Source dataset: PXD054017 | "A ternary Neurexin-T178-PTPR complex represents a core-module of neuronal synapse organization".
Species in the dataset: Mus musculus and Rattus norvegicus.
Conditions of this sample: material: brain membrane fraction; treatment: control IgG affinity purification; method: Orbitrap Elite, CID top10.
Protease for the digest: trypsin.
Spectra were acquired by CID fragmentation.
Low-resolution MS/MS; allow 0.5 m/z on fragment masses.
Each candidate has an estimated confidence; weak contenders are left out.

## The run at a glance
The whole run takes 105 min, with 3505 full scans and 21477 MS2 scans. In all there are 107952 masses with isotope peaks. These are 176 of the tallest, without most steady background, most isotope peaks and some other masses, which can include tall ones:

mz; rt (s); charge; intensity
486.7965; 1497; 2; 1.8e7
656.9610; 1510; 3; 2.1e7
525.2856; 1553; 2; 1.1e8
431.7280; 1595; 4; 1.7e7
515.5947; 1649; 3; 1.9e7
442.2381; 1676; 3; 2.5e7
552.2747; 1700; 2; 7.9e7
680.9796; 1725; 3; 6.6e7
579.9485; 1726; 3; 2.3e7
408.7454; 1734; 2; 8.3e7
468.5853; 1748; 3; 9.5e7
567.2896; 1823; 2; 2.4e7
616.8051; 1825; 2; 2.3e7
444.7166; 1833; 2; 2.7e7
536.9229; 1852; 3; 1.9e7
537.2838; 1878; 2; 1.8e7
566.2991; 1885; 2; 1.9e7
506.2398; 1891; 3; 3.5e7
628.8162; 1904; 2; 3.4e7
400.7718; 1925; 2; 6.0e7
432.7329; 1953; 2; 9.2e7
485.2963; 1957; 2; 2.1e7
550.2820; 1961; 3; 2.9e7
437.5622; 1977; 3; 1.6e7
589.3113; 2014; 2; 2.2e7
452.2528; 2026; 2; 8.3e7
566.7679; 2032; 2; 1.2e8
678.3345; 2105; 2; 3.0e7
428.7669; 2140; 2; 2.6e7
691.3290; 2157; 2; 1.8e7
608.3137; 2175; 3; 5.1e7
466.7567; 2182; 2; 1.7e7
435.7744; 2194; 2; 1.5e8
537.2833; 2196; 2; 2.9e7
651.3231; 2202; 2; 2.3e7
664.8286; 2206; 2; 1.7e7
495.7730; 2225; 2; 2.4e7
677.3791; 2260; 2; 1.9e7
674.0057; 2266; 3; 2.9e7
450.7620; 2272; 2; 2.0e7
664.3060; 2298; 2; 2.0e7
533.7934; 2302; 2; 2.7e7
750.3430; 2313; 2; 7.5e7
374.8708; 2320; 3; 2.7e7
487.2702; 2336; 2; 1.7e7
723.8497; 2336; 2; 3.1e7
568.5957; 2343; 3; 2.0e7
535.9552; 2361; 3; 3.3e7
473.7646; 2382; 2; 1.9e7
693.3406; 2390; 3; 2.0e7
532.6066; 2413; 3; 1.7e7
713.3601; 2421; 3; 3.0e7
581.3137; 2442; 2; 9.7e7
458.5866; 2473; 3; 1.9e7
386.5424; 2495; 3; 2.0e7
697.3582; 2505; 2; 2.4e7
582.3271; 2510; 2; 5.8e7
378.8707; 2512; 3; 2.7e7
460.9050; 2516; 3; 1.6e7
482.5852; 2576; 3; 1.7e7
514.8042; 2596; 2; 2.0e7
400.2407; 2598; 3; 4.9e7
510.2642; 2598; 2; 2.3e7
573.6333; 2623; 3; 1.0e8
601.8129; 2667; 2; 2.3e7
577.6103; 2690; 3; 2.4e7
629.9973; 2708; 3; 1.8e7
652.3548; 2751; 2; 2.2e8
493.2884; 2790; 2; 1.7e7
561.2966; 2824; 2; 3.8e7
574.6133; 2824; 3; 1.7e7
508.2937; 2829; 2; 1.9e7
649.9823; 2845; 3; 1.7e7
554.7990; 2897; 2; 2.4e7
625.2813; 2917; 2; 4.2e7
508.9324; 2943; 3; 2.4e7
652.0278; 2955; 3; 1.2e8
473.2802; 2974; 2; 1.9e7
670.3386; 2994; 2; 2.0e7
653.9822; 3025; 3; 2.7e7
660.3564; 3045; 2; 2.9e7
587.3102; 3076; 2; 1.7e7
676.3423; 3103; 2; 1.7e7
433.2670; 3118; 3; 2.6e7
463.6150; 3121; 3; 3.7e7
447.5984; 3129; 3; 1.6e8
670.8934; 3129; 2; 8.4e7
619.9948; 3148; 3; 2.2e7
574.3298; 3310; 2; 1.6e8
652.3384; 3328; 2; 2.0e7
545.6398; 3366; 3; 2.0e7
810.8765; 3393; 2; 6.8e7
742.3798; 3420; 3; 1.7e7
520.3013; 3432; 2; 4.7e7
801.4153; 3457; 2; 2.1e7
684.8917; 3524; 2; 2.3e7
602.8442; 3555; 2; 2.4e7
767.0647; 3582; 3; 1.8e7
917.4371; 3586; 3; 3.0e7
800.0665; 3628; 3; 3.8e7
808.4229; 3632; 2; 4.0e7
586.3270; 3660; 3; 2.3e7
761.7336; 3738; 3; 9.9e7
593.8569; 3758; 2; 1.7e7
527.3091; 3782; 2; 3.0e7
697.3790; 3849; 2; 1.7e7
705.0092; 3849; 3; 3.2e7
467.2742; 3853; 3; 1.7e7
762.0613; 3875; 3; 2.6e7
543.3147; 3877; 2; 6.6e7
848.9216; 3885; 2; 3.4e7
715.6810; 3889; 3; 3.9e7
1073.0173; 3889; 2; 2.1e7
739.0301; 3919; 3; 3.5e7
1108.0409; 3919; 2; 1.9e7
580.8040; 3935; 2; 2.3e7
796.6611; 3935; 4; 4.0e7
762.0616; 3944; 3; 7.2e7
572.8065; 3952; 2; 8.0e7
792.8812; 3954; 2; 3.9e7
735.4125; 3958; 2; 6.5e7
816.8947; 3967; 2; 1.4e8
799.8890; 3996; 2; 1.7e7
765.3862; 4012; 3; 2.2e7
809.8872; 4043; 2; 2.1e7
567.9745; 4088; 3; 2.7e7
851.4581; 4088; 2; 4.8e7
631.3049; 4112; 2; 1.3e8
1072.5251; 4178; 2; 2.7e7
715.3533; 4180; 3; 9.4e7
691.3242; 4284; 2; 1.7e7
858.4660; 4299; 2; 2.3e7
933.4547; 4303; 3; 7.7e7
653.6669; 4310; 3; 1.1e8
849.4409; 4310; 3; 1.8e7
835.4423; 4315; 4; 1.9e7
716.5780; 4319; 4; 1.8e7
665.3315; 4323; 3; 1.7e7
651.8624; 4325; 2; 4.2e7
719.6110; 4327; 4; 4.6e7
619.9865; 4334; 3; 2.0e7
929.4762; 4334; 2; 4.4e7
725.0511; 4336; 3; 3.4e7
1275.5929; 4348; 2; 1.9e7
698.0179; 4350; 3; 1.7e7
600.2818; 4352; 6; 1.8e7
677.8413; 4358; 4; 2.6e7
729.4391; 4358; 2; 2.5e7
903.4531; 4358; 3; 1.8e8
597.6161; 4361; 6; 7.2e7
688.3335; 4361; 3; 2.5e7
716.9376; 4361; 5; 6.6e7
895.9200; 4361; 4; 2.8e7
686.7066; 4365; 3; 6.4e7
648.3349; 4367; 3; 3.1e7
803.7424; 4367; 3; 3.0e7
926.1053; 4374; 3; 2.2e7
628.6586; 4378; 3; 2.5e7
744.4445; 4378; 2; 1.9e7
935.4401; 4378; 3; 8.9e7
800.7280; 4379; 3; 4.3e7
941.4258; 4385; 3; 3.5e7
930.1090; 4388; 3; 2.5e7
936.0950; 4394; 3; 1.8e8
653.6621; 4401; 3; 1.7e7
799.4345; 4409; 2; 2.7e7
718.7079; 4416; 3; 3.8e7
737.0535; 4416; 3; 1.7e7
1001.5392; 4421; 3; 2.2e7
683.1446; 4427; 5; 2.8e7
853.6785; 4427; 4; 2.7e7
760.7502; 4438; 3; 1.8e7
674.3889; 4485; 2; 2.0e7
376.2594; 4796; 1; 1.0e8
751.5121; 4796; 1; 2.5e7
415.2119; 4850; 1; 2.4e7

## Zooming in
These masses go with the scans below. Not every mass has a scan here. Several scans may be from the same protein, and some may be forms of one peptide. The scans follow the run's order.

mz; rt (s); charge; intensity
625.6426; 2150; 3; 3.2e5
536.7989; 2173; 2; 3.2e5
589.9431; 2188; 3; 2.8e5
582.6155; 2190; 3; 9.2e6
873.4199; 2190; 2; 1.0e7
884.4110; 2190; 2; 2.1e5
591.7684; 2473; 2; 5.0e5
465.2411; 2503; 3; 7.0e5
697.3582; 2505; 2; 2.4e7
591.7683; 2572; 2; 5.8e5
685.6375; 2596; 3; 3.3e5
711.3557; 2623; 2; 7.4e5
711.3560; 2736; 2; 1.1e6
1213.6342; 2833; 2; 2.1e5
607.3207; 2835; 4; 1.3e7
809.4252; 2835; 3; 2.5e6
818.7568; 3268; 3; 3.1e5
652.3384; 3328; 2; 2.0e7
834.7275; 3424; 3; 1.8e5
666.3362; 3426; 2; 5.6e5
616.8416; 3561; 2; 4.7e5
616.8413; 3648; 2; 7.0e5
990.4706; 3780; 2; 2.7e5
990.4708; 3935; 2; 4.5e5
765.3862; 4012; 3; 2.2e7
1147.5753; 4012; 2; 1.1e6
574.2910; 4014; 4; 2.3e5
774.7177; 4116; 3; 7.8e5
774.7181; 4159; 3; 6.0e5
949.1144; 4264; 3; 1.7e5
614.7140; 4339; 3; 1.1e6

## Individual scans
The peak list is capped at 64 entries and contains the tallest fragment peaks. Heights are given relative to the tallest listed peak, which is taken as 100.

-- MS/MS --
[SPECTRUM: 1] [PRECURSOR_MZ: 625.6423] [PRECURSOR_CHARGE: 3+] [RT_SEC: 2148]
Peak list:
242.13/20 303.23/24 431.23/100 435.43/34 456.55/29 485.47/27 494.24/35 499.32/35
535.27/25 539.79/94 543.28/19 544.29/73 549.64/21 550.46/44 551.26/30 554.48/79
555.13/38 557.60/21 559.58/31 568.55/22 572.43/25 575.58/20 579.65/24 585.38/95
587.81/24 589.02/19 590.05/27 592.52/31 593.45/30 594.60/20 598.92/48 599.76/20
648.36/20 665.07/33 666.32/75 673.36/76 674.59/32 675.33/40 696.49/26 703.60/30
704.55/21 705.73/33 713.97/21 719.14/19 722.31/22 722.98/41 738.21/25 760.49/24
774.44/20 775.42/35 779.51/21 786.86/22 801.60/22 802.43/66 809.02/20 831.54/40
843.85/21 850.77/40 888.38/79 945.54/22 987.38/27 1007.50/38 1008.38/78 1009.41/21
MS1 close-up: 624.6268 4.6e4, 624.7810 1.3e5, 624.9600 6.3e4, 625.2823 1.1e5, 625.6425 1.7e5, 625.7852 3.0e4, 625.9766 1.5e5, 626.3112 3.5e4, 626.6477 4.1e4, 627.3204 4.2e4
Fragment matches: 431.23 -> y3, 888.38 -> b8, 673.36 -> y5, 666.32 -> b12++, 544.29 -> y4, 802.43 -> y6, 722.98 -> b13++, 850.77 -> b15++, 775.42 -> b7, 494.24 -> y8++, 987.38 -> y8, 303.23 -> y2, 945.54 -> b9, 786.86 -> b14++, 713.97 -> b13-H2O++, 242.13 -> b2
Match: KLSDDN[Deamidated]TIGQEEIQQR
Match confidence: probable
Competing matches: none
Protein: Spectrin alpha chain, non-erythrocytic 1 (Sptan1, P16546, Mus musculus)

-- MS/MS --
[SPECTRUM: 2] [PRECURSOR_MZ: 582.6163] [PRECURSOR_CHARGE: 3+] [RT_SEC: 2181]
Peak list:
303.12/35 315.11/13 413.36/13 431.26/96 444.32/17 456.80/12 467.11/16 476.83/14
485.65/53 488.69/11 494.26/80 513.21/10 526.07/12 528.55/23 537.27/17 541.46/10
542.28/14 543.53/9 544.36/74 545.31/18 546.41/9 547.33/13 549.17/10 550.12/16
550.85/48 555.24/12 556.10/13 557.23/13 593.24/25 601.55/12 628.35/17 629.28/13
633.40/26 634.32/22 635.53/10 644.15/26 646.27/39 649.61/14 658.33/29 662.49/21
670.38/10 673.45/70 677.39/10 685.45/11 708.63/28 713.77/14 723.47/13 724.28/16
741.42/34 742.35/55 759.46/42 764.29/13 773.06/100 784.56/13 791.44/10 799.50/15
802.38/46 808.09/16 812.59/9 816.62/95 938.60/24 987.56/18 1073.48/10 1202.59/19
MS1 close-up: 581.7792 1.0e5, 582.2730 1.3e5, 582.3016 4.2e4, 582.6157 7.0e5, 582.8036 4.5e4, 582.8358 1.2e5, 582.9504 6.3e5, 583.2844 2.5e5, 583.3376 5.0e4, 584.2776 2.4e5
Compared with scan 1, this peptide measures about 129.08 Da lighter. Recurring here: that scan's y2, y4, y5, y6, y8 and y8++. Shifted by that mass: scan 1's b7 to 646.27 (b6 here), b8 to 759.46 (b7 here).
Fragment matches: 431.26 -> y3 or b4, 494.26 -> y8++, 544.36 -> y4, 673.45 -> y5, 550.85 -> y9++, 802.38 -> y6, 759.46 -> b7, 646.27 -> b6, 303.12 -> y2, 741.42 -> b7-H2O, 658.33 -> b12++ or y11++, 1202.59 -> b11, 987.56 -> y8, 537.27 -> b10++, 628.35 -> b6-H2O, 601.55 -> y10++, 1073.48 -> b10
Match: LSDDNTIGQEEIQQR
Match confidence: secure
Competing matches: none
Protein: Spectrin alpha chain, non-erythrocytic 1 (Sptan1, P16546, Mus musculus)

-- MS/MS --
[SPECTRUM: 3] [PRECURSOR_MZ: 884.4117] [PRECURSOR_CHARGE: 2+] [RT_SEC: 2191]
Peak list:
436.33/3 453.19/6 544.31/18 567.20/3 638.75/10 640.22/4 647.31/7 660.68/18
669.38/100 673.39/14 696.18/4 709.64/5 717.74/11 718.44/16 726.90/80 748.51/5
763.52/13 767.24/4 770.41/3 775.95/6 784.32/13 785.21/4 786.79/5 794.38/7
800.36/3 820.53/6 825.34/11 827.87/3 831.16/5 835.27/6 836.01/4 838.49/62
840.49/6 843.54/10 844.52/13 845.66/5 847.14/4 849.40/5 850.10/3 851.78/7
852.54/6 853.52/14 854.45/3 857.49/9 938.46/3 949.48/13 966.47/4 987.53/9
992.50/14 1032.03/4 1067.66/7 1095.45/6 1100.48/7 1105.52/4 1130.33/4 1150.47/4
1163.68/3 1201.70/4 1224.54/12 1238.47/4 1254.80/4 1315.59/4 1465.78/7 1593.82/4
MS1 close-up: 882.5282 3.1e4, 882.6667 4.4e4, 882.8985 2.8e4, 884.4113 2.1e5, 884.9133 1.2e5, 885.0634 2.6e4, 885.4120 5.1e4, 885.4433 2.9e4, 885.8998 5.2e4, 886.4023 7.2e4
Against scan 2, this peptide measures about 21.98 Da heavier. Shared peaks include scan 2's y4, y5 and y8. Moved by the same mass: that scan's b10 to 1095.45, b11 to 1224.54.
Fragment matches: 838.49 -> b8, 544.31 -> y4, 673.39 -> y5, 949.48 -> b9-NH3, 784.32 -> y13++ or y6-H2O, 1224.54 -> b11, 987.53 -> y8, 1465.78 -> b13, 1095.45 -> b10, 453.19 -> b4, 966.47 -> b9, 1201.70 -> y10, 1593.82 -> b14, 640.22 -> a6, 827.87 -> y14++, 567.20 -> b5, 938.46 -> a9
Match: LSDDNTIGQEEIQQR with a sodium ion in place of a proton (+21.982 Da) (unlocalised)
Match confidence: probable
Competing matches: none
Protein: Spectrin alpha chain, non-erythrocytic 1 (Sptan1, P16546, Mus musculus)

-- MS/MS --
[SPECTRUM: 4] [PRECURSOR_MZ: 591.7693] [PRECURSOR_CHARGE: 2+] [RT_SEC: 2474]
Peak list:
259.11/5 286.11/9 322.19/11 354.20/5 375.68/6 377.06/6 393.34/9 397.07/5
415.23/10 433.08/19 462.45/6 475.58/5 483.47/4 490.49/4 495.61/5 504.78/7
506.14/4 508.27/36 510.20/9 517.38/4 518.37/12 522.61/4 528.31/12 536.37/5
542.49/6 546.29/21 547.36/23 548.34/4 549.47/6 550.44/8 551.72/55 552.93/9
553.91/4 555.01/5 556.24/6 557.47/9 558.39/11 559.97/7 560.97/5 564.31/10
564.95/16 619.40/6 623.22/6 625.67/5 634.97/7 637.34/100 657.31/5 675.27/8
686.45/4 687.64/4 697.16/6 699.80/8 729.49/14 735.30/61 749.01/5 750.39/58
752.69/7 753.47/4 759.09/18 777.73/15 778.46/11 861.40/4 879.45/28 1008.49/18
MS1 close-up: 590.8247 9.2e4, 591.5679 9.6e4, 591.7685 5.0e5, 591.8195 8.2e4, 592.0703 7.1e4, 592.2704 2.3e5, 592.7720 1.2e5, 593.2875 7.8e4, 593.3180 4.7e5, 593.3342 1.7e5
Fragment matches: 637.34 -> y5, 750.39 -> y6, 508.27 -> y4, 879.45 -> y7, 546.29 -> b5, 433.08 -> b4, 1008.49 -> y8 or b9, 528.31 -> b5-H2O, 322.19 -> y2, 415.23 -> b4-H2O, 393.34 -> y3, 286.11 -> b3-H2O, 675.27 -> b6, 375.68 -> y6++, 619.40 -> y5-H2O, 657.31 -> b6-H2O
Match: SSEEIES[Formyl]AFR
Match confidence: probable
Competing matches: none
Protein: Spectrin alpha chain, non-erythrocytic 1 (Sptan1, P16546, Mus musculus)

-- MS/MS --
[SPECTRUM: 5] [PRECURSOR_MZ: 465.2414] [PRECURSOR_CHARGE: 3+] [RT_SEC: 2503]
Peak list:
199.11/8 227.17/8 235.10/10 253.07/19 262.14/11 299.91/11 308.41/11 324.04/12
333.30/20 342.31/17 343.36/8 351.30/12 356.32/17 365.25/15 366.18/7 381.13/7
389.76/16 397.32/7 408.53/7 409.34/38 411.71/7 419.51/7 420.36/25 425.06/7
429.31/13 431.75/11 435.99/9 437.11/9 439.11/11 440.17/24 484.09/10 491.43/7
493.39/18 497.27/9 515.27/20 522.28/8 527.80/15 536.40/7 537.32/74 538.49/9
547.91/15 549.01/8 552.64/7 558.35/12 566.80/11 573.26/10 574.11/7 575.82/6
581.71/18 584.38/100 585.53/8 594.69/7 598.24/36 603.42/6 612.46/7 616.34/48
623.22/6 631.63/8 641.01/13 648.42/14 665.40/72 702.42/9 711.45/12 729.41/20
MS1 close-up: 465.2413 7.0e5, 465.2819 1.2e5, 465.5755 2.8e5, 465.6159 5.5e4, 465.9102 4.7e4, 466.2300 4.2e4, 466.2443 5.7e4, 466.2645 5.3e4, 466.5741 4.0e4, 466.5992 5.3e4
Fragment matches: 537.32 -> y4, 665.40 -> y5, 616.34 -> b6, 409.34 -> y3, 420.36 -> b8-H2O++, 515.27 -> b5, 333.30 -> y5++, 729.41 -> b7, 493.39 -> b9++, 389.76 -> y6++, 365.25 -> b7++, 547.91 -> y9++, 429.31 -> b8++, 641.01 -> y11++, 262.14 -> y2, 566.80 -> b10++, 497.27 -> b5-H2O, 538.49 -> y4 M+1, 612.46 -> y10++
Match: LGESQTLQQFSR
Match confidence: secure
Competing matches: none
Protein: Spectrin alpha chain, non-erythrocytic 1 (Sptan1, P16546, Mus musculus)

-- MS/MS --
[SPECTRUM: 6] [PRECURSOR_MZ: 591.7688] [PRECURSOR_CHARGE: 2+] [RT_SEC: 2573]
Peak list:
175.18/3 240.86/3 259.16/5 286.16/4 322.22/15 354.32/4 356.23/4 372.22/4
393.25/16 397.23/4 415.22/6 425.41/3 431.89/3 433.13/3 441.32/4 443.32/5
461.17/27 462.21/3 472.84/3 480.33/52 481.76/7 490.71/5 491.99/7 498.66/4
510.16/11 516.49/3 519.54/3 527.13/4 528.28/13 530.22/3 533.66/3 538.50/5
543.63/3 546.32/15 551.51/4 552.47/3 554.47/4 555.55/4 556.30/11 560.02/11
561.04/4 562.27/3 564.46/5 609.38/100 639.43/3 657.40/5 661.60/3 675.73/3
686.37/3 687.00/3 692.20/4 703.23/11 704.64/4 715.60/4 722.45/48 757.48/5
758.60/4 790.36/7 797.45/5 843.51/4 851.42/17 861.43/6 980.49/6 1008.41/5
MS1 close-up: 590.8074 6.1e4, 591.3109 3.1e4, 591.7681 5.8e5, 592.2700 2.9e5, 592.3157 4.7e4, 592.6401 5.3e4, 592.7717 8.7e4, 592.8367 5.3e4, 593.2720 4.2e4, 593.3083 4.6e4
Fragment matches: 609.38 -> y5, 480.33 -> y4, 722.45 -> y6, 461.17 -> b4, 851.42 -> y7, 393.25 -> y3, 322.22 -> y2, 546.32 -> a5, 556.30 -> b5-H2O, 703.23 -> b6, 790.36 -> b7, 861.43 -> b8, 1008.41 -> b9, 433.13 -> a4
Match: [Formyl]-SSEEIESAFR
Match confidence: outside chance
Competing matches: S[Formyl]SEEIESAFR - outside chance; SS[Formyl]EEIESAFR - outside chance
Too few site-determining ions to place the modification firmly.
Protein: Spectrin alpha chain, non-erythrocytic 1 (Sptan1, P16546, Mus musculus)

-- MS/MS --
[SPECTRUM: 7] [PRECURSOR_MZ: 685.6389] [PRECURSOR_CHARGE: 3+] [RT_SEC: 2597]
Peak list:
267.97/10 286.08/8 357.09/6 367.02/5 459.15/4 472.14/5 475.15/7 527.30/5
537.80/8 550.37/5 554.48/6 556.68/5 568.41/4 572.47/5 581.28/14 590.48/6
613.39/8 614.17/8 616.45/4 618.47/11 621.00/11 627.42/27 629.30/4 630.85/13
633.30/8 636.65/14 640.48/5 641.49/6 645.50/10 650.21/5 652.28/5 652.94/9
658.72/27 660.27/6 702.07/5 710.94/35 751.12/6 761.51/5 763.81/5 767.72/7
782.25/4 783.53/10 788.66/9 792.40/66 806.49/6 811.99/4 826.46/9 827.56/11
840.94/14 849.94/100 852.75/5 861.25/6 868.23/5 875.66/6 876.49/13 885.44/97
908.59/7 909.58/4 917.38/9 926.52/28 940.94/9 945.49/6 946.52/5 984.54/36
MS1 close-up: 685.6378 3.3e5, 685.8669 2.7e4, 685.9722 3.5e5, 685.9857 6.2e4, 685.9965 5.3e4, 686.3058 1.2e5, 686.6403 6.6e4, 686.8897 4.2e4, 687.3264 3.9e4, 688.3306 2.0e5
Fragment matches: 849.94 -> y14++, 885.44 -> y15++, 792.40 -> y13++, 710.94 -> y12++, 926.52 -> b15++, 840.94 -> y14-H2O++, 581.28 -> y5, 630.85 -> y11++, 876.49 -> y15-H2O++ or b7-H2O, 783.53 -> y13-H2O++, 267.97 -> b2-H2O, 917.38 -> b15-H2O++, 633.30 -> y16+++, 286.08 -> b2, 537.80 -> y9++, 357.09 -> b3, 806.49 -> y7, 472.14 -> b4
Match: [Formyl]-EQADYC[Carbamidomethyl]VSHMKPYVDGK
Match confidence: probable
Competing matches: none
Protein: Spectrin alpha chain, non-erythrocytic 1 (Sptan1, P16546, Mus musculus)

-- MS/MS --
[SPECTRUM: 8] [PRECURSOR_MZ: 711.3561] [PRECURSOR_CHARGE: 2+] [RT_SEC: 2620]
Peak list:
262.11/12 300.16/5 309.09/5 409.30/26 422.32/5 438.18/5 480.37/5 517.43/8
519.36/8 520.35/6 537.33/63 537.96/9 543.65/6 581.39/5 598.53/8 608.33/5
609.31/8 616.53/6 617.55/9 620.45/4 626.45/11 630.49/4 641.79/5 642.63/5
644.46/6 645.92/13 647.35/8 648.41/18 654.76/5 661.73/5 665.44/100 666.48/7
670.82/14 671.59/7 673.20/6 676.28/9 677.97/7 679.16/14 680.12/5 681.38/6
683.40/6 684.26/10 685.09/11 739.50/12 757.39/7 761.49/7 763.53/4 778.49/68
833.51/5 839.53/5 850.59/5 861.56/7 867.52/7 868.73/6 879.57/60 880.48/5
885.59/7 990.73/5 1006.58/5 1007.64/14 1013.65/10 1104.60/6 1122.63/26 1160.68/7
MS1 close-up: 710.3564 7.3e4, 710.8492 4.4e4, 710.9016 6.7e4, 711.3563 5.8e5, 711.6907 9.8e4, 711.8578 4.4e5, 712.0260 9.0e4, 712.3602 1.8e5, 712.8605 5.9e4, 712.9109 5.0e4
Against scan 5, the neutral mass is about 28.00 Da heavier. The peaks in common include that scan's y2, y3, y4 and y5. Moved by the same mass: scan 5's b6 to 644.46, b7 to 757.39.
Fragment matches: 665.44 -> y5, 778.49 -> y6, 537.33 -> y4, 879.57 -> y7, 409.30 -> y3, 1122.63 -> y9, 648.41 -> y5-NH3, 1007.64 -> y8, 645.92 -> y11-H2O++, 739.50 -> b7-H2O, 262.11 -> y2, 626.45 -> y10++ or b6-H2O, 1013.65 -> b9, 617.55 -> y10-H2O++, 519.36 -> y4-H2O, 647.35 -> y5-H2O, 757.39 -> b7, 1160.68 -> b10, 761.49 -> y6-NH3, 666.48 -> y5 M+1, 885.59 -> b8, 867.52 -> b8-H2O, 861.56 -> y7-H2O, 644.46 -> b6, 1104.60 -> y9-H2O, 300.16 -> b3, 880.48 -> y7 M+1
Match: LGES[Formyl]QTLQQFSR
Match confidence: probable
Competing matches: none
Protein: Spectrin alpha chain, non-erythrocytic 1 (Sptan1, P16546, Mus musculus)

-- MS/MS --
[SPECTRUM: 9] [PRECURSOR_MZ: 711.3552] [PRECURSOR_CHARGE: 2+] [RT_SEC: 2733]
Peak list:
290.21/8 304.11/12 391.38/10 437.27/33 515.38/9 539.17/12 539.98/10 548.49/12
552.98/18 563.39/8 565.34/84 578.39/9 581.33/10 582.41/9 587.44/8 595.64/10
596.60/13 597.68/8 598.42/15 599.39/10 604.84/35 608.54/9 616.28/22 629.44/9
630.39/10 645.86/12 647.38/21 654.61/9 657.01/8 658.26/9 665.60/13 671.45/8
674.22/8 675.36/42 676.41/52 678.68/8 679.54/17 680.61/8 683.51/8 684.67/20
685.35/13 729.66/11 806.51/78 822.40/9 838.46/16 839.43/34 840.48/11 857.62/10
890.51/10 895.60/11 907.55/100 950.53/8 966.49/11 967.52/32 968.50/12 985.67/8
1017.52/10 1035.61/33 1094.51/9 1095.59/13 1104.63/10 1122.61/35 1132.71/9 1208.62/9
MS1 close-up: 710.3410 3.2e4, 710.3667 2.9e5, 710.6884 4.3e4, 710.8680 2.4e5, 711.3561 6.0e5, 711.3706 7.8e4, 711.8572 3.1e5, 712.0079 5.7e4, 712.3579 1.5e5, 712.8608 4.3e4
Compared with scan 5, this peptide measures about 27.99 Da heavier. Recurring here: scan 5's b5 and b6. Moved by the same mass: that scan's y2 to 290.21, y3 to 437.27, y4 to 565.34.
Fragment matches: 907.55 -> y7, 565.34 -> y4, 806.51 -> y6, 676.41 -> y5-NH3, 675.36 -> y5-H2O, 1122.61 -> y9, 839.43 -> b8-H2O, 437.27 -> y3, 1035.61 -> y8, 967.52 -> b9-H2O, 616.28 -> b6, 598.42 -> b6-H2O, 1104.63 -> y9-H2O or a10, 890.51 -> y7-NH3, 857.62 -> b8, 515.38 -> b5, 1132.71 -> b10, 290.21 -> y2, 985.67 -> b9
Match: LGESQTLQQFS[Formyl]R
Match confidence: probable
Competing matches: none
Protein: Spectrin alpha chain, non-erythrocytic 1 (Sptan1, P16546, Mus musculus)

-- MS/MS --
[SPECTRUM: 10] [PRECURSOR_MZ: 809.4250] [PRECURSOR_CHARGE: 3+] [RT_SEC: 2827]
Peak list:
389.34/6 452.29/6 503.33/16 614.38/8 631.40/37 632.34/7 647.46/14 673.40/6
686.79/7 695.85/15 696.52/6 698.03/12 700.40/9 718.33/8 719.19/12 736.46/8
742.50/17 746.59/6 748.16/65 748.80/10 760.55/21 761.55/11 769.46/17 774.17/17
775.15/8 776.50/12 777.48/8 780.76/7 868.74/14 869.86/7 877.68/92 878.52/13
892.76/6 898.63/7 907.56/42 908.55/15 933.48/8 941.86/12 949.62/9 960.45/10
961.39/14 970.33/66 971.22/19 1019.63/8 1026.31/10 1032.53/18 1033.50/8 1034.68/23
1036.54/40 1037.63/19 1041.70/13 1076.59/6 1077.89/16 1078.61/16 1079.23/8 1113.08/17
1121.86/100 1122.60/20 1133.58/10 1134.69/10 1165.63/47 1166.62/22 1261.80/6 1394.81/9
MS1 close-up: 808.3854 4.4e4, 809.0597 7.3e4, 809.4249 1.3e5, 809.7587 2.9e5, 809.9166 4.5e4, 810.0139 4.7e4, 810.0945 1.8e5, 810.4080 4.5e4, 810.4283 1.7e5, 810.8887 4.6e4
Fragment matches: 1121.86 -> y19++, 877.68 -> y14++, 970.33 -> y16++, 1165.63 -> y9, 907.56 -> y7, 1036.54 -> y8, 631.40 -> y5, 1034.68 -> y17++, 1166.62 -> y9 M+1, 760.55 -> b14++, 1037.63 -> y8 M+1, 1032.53 -> b10, 503.33 -> y4, 695.85 -> b13++, 908.55 -> y7 M+1, 647.46 -> y10++, 698.03 -> y11++, 776.50 -> y6-H2O, 719.19 -> y18+++, 941.86 -> y15++, 1133.58 -> b11, 1394.81 -> y11, 933.48 -> b9, 1019.63 -> b18++ or y8-NH3, 1033.50 -> b10 M+1, 614.38 -> y5-NH3, 632.34 -> y5 M+1, 898.63 -> b16++, 673.40 -> b7, 1261.80 -> b12, 389.34 -> y3
Match: ALSSEGKPYVTKEELYQNLTR
Match confidence: secure
Competing matches: none
Protein: Spectrin alpha chain, non-erythrocytic 1 (Sptan1, P16546, Mus musculus)

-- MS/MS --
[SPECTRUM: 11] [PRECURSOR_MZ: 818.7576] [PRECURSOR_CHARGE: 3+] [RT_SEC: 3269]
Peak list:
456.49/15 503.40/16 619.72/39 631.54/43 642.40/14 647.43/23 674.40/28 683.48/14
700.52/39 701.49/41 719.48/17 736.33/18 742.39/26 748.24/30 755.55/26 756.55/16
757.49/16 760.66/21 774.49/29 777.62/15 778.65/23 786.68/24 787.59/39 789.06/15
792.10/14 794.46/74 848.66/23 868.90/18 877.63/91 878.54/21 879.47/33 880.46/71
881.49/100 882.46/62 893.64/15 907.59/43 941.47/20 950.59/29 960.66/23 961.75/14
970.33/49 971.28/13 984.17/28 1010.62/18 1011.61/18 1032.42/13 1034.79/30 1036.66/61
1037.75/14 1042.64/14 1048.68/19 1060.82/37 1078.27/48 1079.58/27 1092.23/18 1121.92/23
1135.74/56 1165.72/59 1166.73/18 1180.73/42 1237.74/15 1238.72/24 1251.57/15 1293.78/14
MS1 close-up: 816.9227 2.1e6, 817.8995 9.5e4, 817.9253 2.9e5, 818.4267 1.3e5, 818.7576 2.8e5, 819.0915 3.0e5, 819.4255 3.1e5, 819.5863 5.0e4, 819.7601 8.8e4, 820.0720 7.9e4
Relative to scan 10, this peptide measures about 28.00 Da heavier. Recurring here: that scan's y5, y7, y8, y9, y14++, y16++, y17++ and y18+++. Moved by the same mass, divided by the ion's charge: that scan's b7 to 701.49, b14++ to 774.49, y19++ to 1135.74.
Fragment matches: 877.63 -> y14++, 794.46 -> y6, 1036.66 -> y8, 1165.72 -> y9, 1135.74 -> y19++, 970.33 -> y16++, 1078.27 -> y18++, 631.54 -> y5, 907.59 -> y7, 701.49 -> b7, 1034.79 -> y17++, 774.49 -> b14++, 647.43 -> y10++ or y16+++, 1166.73 -> y9 M+1, 719.48 -> y18+++, 503.40 -> y4, 1037.75 -> y8 M+1, 1293.78 -> y10, 1042.64 -> b10-H2O, 683.48 -> b7-H2O
Match: ALS[Formyl]SEGKPYVTKEELYQNLTR
Match confidence: uncertain
Competing matches: ALSS[Formyl]EGKPYVTKEELYQNLTR - outside chance; [Formyl]-ALSSEGKPYVTKEELYQNLTR - outside chance
Too few site-determining ions to place the modification firmly.
Protein: Spectrin alpha chain, non-erythrocytic 1 (Sptan1, P16546, Mus musculus)

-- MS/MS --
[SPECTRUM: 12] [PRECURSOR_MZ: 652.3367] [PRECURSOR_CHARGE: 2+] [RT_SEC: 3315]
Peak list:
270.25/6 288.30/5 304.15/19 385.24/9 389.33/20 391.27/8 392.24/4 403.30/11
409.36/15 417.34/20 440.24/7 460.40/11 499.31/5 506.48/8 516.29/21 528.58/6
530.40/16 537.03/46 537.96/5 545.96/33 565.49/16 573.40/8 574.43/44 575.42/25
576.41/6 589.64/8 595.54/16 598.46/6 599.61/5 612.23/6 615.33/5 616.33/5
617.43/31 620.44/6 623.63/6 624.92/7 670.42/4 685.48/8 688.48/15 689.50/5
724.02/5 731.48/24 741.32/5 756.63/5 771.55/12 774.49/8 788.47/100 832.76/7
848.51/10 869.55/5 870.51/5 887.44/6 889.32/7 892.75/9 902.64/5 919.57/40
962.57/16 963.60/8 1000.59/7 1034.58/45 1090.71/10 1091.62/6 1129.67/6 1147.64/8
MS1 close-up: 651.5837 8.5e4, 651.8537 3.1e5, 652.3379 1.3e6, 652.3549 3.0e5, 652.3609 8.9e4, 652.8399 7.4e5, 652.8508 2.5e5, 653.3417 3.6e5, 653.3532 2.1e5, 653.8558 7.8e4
Fragment matches: 788.47 -> y7, 1034.58 -> y9, 574.43 -> y10++, 919.57 -> y8, 617.43 -> y5, 731.48 -> y6, 516.29 -> b5, 417.34 -> y3, 304.15 -> y2, 565.49 -> y10-H2O++, 530.40 -> y4, 771.55 -> y7-NH3, 460.40 -> y8++, 385.24 -> b4, 573.40 -> b6, 774.49 -> b8, 1147.64 -> y10, 1000.59 -> b10, 270.25 -> b3, 887.44 -> b9, 869.55 -> b9-H2O, 670.42 -> b7-NH3
Match: GVIDMGNSLIER
Match confidence: secure
Competing matches: none
Protein: Spectrin alpha chain, non-erythrocytic 1 (Sptan1, P16546, Mus musculus)

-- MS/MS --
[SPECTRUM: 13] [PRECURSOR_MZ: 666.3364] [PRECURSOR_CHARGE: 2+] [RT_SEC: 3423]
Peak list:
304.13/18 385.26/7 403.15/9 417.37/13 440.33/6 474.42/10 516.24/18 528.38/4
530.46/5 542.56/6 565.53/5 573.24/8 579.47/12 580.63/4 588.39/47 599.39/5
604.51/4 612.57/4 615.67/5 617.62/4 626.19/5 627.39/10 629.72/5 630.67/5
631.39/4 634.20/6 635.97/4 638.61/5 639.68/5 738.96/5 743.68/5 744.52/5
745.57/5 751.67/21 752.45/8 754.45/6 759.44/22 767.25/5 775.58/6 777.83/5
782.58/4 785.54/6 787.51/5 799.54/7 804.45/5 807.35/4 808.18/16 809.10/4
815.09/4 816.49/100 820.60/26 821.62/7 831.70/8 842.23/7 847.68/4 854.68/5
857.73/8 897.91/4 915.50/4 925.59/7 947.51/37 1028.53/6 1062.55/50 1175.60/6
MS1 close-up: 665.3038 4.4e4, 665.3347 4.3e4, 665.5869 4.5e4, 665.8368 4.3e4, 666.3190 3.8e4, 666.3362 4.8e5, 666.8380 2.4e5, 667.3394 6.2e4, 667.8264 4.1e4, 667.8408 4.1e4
Against scan 12, this peptide measures about 28.00 Da heavier. Shared peaks include that scan's b4, b5, b6, y2, y3 and y4. Moved by the same mass: that scan's b9 to 915.50, b10 to 1028.53, y6 to 759.44, y7 to 816.49, y8 to 947.51.
Fragment matches: 816.49 -> y7, 1062.55 -> y9, 588.39 -> y10++, 947.51 -> y8, 759.44 -> y6, 516.24 -> b5, 304.13 -> y2, 417.37 -> y3, 579.47 -> y10-H2O++, 474.42 -> y8++, 627.39 -> y5-H2O, 573.24 -> b6, 385.26 -> b4, 1028.53 -> b10, 1175.60 -> y10, 530.46 -> y4, 915.50 -> b9
Match: GVIDMGNS[Formyl]LIER
Match confidence: probable
Competing matches: none
Protein: Spectrin alpha chain, non-erythrocytic 1 (Sptan1, P16546, Mus musculus)

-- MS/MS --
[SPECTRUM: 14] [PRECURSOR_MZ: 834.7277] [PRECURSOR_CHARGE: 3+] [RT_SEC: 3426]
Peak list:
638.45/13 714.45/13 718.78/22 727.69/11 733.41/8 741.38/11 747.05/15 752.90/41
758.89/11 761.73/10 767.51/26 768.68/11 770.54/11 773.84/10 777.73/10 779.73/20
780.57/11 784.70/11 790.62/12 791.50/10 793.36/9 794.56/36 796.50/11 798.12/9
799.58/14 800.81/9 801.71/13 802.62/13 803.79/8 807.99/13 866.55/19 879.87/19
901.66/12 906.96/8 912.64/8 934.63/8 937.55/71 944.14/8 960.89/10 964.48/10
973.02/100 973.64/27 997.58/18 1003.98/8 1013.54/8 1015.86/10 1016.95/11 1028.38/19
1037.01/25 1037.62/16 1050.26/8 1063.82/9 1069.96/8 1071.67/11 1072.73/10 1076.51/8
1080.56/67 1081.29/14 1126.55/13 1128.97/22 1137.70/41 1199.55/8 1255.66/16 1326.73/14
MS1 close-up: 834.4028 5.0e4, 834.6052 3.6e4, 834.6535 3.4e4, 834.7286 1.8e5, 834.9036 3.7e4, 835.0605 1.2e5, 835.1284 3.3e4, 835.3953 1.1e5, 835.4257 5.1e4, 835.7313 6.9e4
Fragment matches: 973.02 -> y18++, 937.55 -> y17++, 1080.56 -> y20++, 1137.70 -> y21++, 1037.01 -> y19++, 1326.73 -> y12, 714.45 -> y13++, 1050.26 -> b20++, 934.63 -> y8
Match: DLNSQADSLMTSSAFDTSQVKEK
Match confidence: secure
Competing matches: none
Protein: Spectrin alpha chain, non-erythrocytic 1 (Sptan1, P16546, Mus musculus)

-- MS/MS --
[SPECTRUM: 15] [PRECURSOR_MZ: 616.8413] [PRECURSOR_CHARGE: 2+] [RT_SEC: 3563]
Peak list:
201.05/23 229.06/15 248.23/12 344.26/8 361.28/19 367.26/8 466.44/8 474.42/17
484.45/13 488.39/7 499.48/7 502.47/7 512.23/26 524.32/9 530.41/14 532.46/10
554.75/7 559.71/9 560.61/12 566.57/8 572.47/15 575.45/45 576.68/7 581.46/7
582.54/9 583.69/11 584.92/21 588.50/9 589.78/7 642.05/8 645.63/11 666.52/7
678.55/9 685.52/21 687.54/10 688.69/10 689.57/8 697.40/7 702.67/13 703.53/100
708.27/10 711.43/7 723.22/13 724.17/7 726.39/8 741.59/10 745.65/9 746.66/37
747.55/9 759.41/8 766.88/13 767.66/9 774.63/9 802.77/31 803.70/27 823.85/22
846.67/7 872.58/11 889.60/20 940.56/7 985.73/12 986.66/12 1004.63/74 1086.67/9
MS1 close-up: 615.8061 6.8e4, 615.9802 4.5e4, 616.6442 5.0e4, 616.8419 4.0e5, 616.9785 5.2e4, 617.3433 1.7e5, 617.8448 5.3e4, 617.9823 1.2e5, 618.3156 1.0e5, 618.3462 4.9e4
Fragment matches: 703.53 -> y6, 1004.63 -> y9, 575.45 -> y5, 802.77 -> y7, 512.23 -> b5-H2O, 685.52 -> y6-H2O, 889.60 -> y8, 361.28 -> y3, 474.42 -> y4, 229.06 -> b2, 530.41 -> b5, 985.73 -> b9, 248.23 -> y2, 872.58 -> b8 or y8-NH3, 1086.67 -> b10, 759.41 -> b7
Match: DLS[Formyl]SVQTLLTK
Match confidence: probable
Competing matches: none
Protein: Spectrin alpha chain, non-erythrocytic 1 (Sptan1, P16546, Mus musculus)

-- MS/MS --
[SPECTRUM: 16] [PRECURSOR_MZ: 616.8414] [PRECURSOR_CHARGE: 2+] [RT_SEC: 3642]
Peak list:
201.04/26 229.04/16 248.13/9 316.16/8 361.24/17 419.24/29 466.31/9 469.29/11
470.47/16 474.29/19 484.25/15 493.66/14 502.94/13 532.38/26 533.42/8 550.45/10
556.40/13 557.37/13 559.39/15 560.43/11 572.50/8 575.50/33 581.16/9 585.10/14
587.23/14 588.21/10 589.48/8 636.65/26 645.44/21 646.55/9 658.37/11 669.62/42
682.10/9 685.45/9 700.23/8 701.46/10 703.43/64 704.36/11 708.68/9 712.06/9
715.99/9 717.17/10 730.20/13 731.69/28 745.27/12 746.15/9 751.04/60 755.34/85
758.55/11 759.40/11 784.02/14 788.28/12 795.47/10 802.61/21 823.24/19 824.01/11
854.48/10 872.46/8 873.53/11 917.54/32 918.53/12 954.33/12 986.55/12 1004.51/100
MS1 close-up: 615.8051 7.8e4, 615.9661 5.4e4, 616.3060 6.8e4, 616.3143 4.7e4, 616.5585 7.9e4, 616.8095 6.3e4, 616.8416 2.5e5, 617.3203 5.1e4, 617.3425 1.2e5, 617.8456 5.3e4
Same precursor as scan 15. A modification may sit on another residue here, which would move the fragments between the two sites. Shared peaks include scan 15's b2, y2, y3, y4, y5, y6, y7 and y9.
Fragment matches: 1004.51 -> y9, 703.43 -> y6, 575.50 -> y5, 917.54 -> y8, 201.04 -> a2, 802.61 -> y7, 474.29 -> y4, 361.24 -> y3, 229.04 -> b2, 559.39 -> y10++, 557.37 -> y5-H2O, 502.94 -> y9++, 918.53 -> y8 M+1, 986.55 -> y9-H2O, 658.37 -> b6, 704.36 -> y6 M+1, 854.48 -> b8-H2O, 685.45 -> y6-H2O, 248.13 -> y2, 872.46 -> b8, 316.16 -> b3
Match: DLSS[Formyl]VQTLLTK
Match confidence: probable
Competing matches: none
Protein: Spectrin alpha chain, non-erythrocytic 1 (Sptan1, P16546, Mus musculus)

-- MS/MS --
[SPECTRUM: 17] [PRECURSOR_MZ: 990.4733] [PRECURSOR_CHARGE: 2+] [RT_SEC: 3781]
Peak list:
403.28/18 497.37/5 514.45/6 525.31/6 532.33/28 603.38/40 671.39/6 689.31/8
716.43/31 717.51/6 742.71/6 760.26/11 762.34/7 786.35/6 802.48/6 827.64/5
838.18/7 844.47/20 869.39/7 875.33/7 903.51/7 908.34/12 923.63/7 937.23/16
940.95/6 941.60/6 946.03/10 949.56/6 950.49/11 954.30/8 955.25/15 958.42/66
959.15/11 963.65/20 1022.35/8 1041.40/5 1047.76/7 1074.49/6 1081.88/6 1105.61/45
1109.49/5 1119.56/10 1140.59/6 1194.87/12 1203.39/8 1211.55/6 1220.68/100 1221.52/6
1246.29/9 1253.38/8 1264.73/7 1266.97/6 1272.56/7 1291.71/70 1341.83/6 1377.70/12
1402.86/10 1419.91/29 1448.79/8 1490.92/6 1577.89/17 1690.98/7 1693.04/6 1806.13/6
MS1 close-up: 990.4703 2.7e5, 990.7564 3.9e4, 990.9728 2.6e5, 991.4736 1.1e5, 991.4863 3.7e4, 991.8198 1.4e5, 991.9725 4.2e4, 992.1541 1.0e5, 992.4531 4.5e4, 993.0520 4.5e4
Fragment matches: 1220.68 -> y10, 1291.71 -> y11, 958.42 -> y8, 1105.61 -> y9, 603.38 -> y5, 716.43 -> y6, 1419.91 -> y12, 532.33 -> y4, 844.47 -> y7, 403.28 -> b4 or y3, 1577.89 -> y14, 1377.70 -> b13, 760.26 -> b8, 1119.56 -> b11-NH3, 1448.79 -> b14, 689.31 -> b7, 875.33 -> b9, 903.51 -> y16++, 1264.73 -> b12, 1690.98 -> b16, 717.51 -> y6 M+1, 1221.52 -> y10 M+1, 671.39 -> b7-H2O, 514.45 -> y4-H2O, 1490.92 -> y13, 941.60 -> y8-NH3, 827.64 -> y7-NH3
Match: SSLS[Formyl]SAQADFNQLAELDR
Match confidence: outside chance
Competing matches: SSLSS[Formyl]AQADFNQLAELDR - outside chance; S[Formyl]SLSSAQADFNQLAELDR - outside chance; SS[Formyl]LSSAQADFNQLAELDR - outside chance
Too few site-determining ions to place the modification firmly.
Protein: Spectrin alpha chain, non-erythrocytic 1 (Sptan1, P16546, Mus musculus)

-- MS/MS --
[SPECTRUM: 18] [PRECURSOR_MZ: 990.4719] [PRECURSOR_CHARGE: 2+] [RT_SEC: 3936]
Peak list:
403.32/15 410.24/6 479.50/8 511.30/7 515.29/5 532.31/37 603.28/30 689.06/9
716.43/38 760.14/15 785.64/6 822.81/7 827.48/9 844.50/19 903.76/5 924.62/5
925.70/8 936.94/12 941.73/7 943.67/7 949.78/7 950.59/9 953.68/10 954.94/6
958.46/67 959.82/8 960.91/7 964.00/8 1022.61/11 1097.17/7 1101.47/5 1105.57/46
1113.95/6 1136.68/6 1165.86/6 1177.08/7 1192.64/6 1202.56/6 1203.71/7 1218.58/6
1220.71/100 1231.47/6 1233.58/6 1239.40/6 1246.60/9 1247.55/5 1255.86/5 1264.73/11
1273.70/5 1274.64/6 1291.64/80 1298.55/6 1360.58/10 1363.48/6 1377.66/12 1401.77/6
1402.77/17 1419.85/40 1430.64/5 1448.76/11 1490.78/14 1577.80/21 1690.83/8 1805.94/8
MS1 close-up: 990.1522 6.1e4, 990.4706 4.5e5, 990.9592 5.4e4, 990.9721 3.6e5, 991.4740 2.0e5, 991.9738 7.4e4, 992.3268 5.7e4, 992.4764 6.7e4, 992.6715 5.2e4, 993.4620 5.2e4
Fragment matches: 1220.71 -> y10, 1291.64 -> y11, 958.46 -> y8, 1105.57 -> y9, 1419.85 -> y12, 716.43 -> y6, 532.31 -> y4, 603.28 -> y5, 1577.80 -> y14 or b15, 844.50 -> y7, 1402.77 -> y12-NH3, 403.32 -> y3 or b4, 1490.78 -> y13, 1377.66 -> b13, 1022.61 -> b10, 1264.73 -> b12, 1448.76 -> b14, 1360.58 -> b13-NH3, 827.48 -> y7-NH3, 1246.60 -> b12-H2O, 1690.83 -> b16, 1805.94 -> y16, 1203.71 -> y10-NH3, 1401.77 -> y12-H2O, 1274.64 -> y11-NH3, 1202.56 -> y10-H2O, 1136.68 -> b11, 515.29 -> y4-NH3, 1430.64 -> b14-H2O, 1273.70 -> y11-H2O
Match: SSLS[Formyl]SAQADFNQLAELDR
Match confidence: outside chance
Competing matches: SSLSS[Formyl]AQADFNQLAELDR - outside chance; S[Formyl]SLSSAQADFNQLAELDR - outside chance; SS[Formyl]LSSAQADFNQLAELDR - outside chance
Too few site-determining ions to place the modification firmly.
Protein: Spectrin alpha chain, non-erythrocytic 1 (Sptan1, P16546, Mus musculus)

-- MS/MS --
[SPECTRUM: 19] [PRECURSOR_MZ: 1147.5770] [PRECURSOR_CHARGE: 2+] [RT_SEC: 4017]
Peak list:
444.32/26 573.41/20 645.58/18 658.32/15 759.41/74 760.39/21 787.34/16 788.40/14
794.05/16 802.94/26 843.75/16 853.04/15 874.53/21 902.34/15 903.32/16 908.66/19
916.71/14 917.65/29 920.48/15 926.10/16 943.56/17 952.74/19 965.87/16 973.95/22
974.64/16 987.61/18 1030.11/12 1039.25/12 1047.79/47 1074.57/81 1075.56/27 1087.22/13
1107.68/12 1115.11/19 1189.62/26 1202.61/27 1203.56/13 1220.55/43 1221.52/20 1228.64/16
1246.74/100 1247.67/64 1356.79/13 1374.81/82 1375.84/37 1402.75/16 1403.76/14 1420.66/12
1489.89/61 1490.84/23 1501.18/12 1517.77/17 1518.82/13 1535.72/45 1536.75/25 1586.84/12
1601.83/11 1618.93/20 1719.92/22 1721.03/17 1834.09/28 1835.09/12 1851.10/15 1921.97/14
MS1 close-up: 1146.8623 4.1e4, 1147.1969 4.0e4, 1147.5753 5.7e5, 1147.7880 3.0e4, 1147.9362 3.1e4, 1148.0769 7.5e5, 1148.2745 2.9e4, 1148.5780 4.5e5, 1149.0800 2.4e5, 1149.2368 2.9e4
Fragment matches: 1246.74 -> y12, 1374.81 -> y13, 1074.57 -> y10, 759.41 -> y7, 1247.67 -> y12 M+1, 1489.89 -> y14, 1047.79 -> y19++, 1535.72 -> b14, 1220.55 -> b11, 1375.84 -> y13 M+1, 917.65 -> y17++, 1834.09 -> y17, 1075.56 -> y10 M+1, 1202.61 -> b11-H2O, 1189.62 -> y11, 444.32 -> y4, 1536.75 -> b14 M+1, 1490.84 -> y14 M+1, 1719.92 -> y16, 973.95 -> y18++, 874.53 -> y8, 760.39 -> y7 M+1, 1221.52 -> b11 M+1, 1618.93 -> y15, 573.41 -> y5, 908.66 -> y17-H2O++, 987.61 -> y9, 1517.77 -> b14-H2O, 1721.03 -> y16 M+1, 787.34 -> b7-H2O, 1228.64 -> y12-H2O, 926.10 -> b17++, 1402.75 -> b13-H2O, 903.32 -> b8-NH3, 902.34 -> b8-H2O, 920.48 -> b8, 658.32 -> b6-H2O, 1403.76 -> b13-H2O M+1, 1921.97 -> b18, 1356.79 -> y13-H2O, 1518.82 -> b14-H2O M+1, 1420.66 -> b13, 1835.09 -> y17 M+1, 1601.83 -> y15-NH3
Match: EAFLNTEDKGDSLDSVEALIK
Match confidence: secure
Competing matches: none
Protein: Spectrin alpha chain, non-erythrocytic 1 (Sptan1, P16546, Mus musculus)

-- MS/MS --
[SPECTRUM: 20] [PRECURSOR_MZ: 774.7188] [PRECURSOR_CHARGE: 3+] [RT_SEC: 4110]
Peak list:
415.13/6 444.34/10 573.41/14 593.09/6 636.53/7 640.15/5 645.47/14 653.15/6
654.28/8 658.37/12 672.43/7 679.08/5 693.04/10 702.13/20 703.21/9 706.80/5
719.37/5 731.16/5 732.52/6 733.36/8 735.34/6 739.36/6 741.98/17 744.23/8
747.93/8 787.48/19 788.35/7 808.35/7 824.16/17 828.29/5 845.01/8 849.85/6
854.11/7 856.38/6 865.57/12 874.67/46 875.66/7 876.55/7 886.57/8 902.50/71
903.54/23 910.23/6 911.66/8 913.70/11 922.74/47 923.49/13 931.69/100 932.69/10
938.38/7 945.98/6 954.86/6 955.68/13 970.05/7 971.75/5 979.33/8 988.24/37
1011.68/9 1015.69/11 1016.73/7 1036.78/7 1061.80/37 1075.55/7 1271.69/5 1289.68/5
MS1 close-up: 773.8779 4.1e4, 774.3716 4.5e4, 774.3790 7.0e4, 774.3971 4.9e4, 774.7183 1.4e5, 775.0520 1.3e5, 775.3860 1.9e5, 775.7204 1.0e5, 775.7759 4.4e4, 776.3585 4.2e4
Against scan 19, this peptide measures about 28.00 Da heavier. Recurring here: that scan's y4 and y5. Shifted by that mass, divided by the ion's charge: scan 19's y7 to 787.48, y8 to 902.50, y9 to 1015.69, y17++ to 931.69, y18++ to 988.24.
Fragment matches: 931.69 -> y17++, 902.50 -> y8, 874.67 -> y16++, 988.24 -> y18++, 1061.80 -> y19++, 903.54 -> y8 M+1, 702.13 -> y13++ or b13-H2O++, 787.48 -> y7, 824.16 -> y15++, 645.47 -> b12-H2O++, 573.41 -> y5, 865.57 -> y16-H2O++, 658.37 -> b6-H2O, 1015.69 -> y9, 693.04 -> y13-H2O++, 444.34 -> y4, 654.28 -> b12++, 1016.73 -> y9 M+1, 672.43 -> y6
Match: EAFLNTEDKGDSLDS[Formyl]VEALIK
Match confidence: probable
Competing matches: none
Protein: Spectrin alpha chain, non-erythrocytic 1 (Sptan1, P16546, Mus musculus)

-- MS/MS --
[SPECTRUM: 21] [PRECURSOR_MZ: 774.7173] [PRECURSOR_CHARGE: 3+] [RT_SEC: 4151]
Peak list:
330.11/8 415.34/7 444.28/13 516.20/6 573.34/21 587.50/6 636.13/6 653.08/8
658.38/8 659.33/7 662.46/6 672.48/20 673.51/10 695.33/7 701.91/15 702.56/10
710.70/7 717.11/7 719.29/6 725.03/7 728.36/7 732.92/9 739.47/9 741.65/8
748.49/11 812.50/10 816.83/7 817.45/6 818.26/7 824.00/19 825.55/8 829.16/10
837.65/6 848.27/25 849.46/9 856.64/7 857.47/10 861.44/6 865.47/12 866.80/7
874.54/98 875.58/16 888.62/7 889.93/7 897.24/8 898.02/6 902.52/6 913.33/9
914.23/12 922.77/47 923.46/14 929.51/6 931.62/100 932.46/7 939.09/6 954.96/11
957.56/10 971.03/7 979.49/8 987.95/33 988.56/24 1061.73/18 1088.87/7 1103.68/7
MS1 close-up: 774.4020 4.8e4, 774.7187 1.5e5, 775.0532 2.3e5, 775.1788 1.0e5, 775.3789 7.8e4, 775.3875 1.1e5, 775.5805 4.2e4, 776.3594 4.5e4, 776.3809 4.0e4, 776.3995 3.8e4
Fragment matches: 931.62 -> y17++, 874.54 -> y8, 922.77 -> y17-H2O++, 987.95 -> y18++, 573.34 -> y5, 672.48 -> y6, 824.00 -> y15++, 1061.73 -> y19++, 701.91 -> y13++, 444.28 -> y4, 865.47 -> y16-H2O++, 857.47 -> y8-NH3, 673.51 -> y6 M+1, 330.11 -> b3-H2O, 658.38 -> b6-H2O, 725.03 -> b13++, 902.52 -> b8-H2O
Match: EAFLNTEDKGDS[Formyl]LDSVEALIK
Match confidence: uncertain
Competing matches: EAFLNTEDKGDSLDS[Formyl]VEALIK - outside chance; EAFLNTEDK[Formyl]GDSLDSVEALIK - outside chance
Too few site-determining ions to place the modification firmly.
Protein: Spectrin alpha chain, non-erythrocytic 1 (Sptan1, P16546, Mus musculus)

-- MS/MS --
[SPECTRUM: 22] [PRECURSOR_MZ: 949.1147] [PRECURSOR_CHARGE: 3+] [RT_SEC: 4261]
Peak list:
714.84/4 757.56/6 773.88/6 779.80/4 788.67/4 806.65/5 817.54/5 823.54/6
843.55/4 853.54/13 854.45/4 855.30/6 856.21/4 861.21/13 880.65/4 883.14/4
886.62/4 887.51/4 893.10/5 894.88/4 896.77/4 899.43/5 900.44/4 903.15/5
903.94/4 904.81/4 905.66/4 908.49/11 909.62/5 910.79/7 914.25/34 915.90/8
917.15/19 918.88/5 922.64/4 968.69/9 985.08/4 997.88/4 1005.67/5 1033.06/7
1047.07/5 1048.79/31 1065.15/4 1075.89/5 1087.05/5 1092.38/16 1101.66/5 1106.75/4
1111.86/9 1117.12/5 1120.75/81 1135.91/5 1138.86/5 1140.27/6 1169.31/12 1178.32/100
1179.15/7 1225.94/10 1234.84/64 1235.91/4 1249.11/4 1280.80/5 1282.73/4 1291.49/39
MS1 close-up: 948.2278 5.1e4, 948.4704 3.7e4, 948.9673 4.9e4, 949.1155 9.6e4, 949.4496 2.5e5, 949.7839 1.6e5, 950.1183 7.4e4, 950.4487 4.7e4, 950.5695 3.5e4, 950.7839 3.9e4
Fragment matches: 1178.32 -> y21++, 1120.75 -> y20++, 1234.84 -> y22++, 1291.49 -> y23++, 1048.79 -> y18++, 1092.38 -> y19++, 861.21 -> y23+++, 853.54 -> y15++, 1225.94 -> y22-H2O++ or y22-NH3++, 1111.86 -> y20-H2O++ or y20-NH3++, 968.69 -> y17++
Match: TYLLDGSC[Carbamidomethyl]MVEES[Formyl]GTLESQLEATKR
Match confidence: outside chance
Competing matches: TYLLDGSC[Carbamidomethyl]MVEESGT[Formyl]LESQLEATKR - outside chance; TYLLDGSC[Carbamidomethyl]MVEESGTLES[Formyl]QLEATKR - outside chance; TYLLDGSC[Carbamidomethyl]MVEESGTLESQLEAT[Formyl]KR - outside chance
Too few site-determining ions to place the modification firmly.
Protein: Spectrin alpha chain, non-erythrocytic 1 (Sptan1, P16546, Mus musculus), if the peptide is right

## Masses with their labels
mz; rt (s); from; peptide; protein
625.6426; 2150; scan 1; KLSDDN[Deamidated]TIGQEEIQQR; Sptan1
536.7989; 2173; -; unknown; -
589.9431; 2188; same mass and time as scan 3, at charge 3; LSDDNTIGQEEIQQR with a sodium ion in place of a proton (+21.982 Da) (unlocalised); Sptan1
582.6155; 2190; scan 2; LSDDNTIGQEEIQQR; Sptan1
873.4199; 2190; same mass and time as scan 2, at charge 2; LSDDNTIGQEEIQQR; Sptan1
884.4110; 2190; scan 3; LSDDNTIGQEEIQQR and a sodium ion in place of a proton (+21.982 Da), position not fixed by the fragments; Sptan1
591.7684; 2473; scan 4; SSEEIES[Formyl]AFR; Sptan1
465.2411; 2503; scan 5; LGESQTLQQFSR; Sptan1
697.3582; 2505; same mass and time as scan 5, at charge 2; LGESQTLQQFSR; Sptan1
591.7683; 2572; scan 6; [Formyl]-SSEEIESAFR (site uncertain); Sptan1
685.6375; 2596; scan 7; [Formyl]-EQADYC[Carbamidomethyl]VSHMKPYVDGK; Sptan1
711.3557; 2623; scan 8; LGES[Formyl]QTLQQFSR; Sptan1
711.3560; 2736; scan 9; LGESQTLQQFS[Formyl]R; Sptan1
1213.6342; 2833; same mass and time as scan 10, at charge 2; ALSSEGKPYVTKEELYQNLTR; Sptan1
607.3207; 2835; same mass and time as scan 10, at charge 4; ALSSEGKPYVTKEELYQNLTR; Sptan1
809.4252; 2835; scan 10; ALSSEGKPYVTKEELYQNLTR; Sptan1
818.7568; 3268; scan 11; ALS[Formyl]SEGKPYVTKEELYQNLTR (site uncertain); Sptan1
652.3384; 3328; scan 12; GVIDMGNSLIER; Sptan1
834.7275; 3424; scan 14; DLNSQADSLMTSSAFDTSQVKEK; Sptan1
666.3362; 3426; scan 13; GVIDMGNS[Formyl]LIER; Sptan1
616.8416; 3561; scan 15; DLS[Formyl]SVQTLLTK; Sptan1
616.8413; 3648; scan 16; DLSS[Formyl]VQTLLTK; Sptan1
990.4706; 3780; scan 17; SSLS[Formyl]SAQADFNQLAELDR (site uncertain); Sptan1
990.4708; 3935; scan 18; SSLS[Formyl]SAQADFNQLAELDR (site uncertain); Sptan1
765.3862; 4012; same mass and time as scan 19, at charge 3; EAFLNTEDKGDSLDSVEALIK; Sptan1
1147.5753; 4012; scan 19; EAFLNTEDKGDSLDSVEALIK; Sptan1
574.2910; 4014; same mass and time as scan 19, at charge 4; EAFLNTEDKGDSLDSVEALIK; Sptan1
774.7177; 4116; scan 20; EAFLNTEDKGDSLDS[Formyl]VEALIK; Sptan1
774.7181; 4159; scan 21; EAFLNTEDKGDS[Formyl]LDSVEALIK (site uncertain); Sptan1
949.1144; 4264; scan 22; TYLLDGSC[Carbamidomethyl]MVEES[Formyl]GTLESQLEATKR (only a guess); Sptan1, if the peptide is right
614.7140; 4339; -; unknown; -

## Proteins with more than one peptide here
- Scans 1, 2, 3, 4, 5, 6, 7, 8, 9, 10, 11, 12, 13, 14, 15, 16, 17, 18, 19, 20 and 21: 11 peptides of Spectrin alpha chain, non-erythrocytic 1 (Sptan1, P16546, Mus musculus). These scans cover residues 1465-1485, 1547-1558, 1608-1619, 1716-1738, 1829-1844, 2007-2017, 2138-2155 and 2405-2452 of its 2472 residues. Scan 22 may belong here too.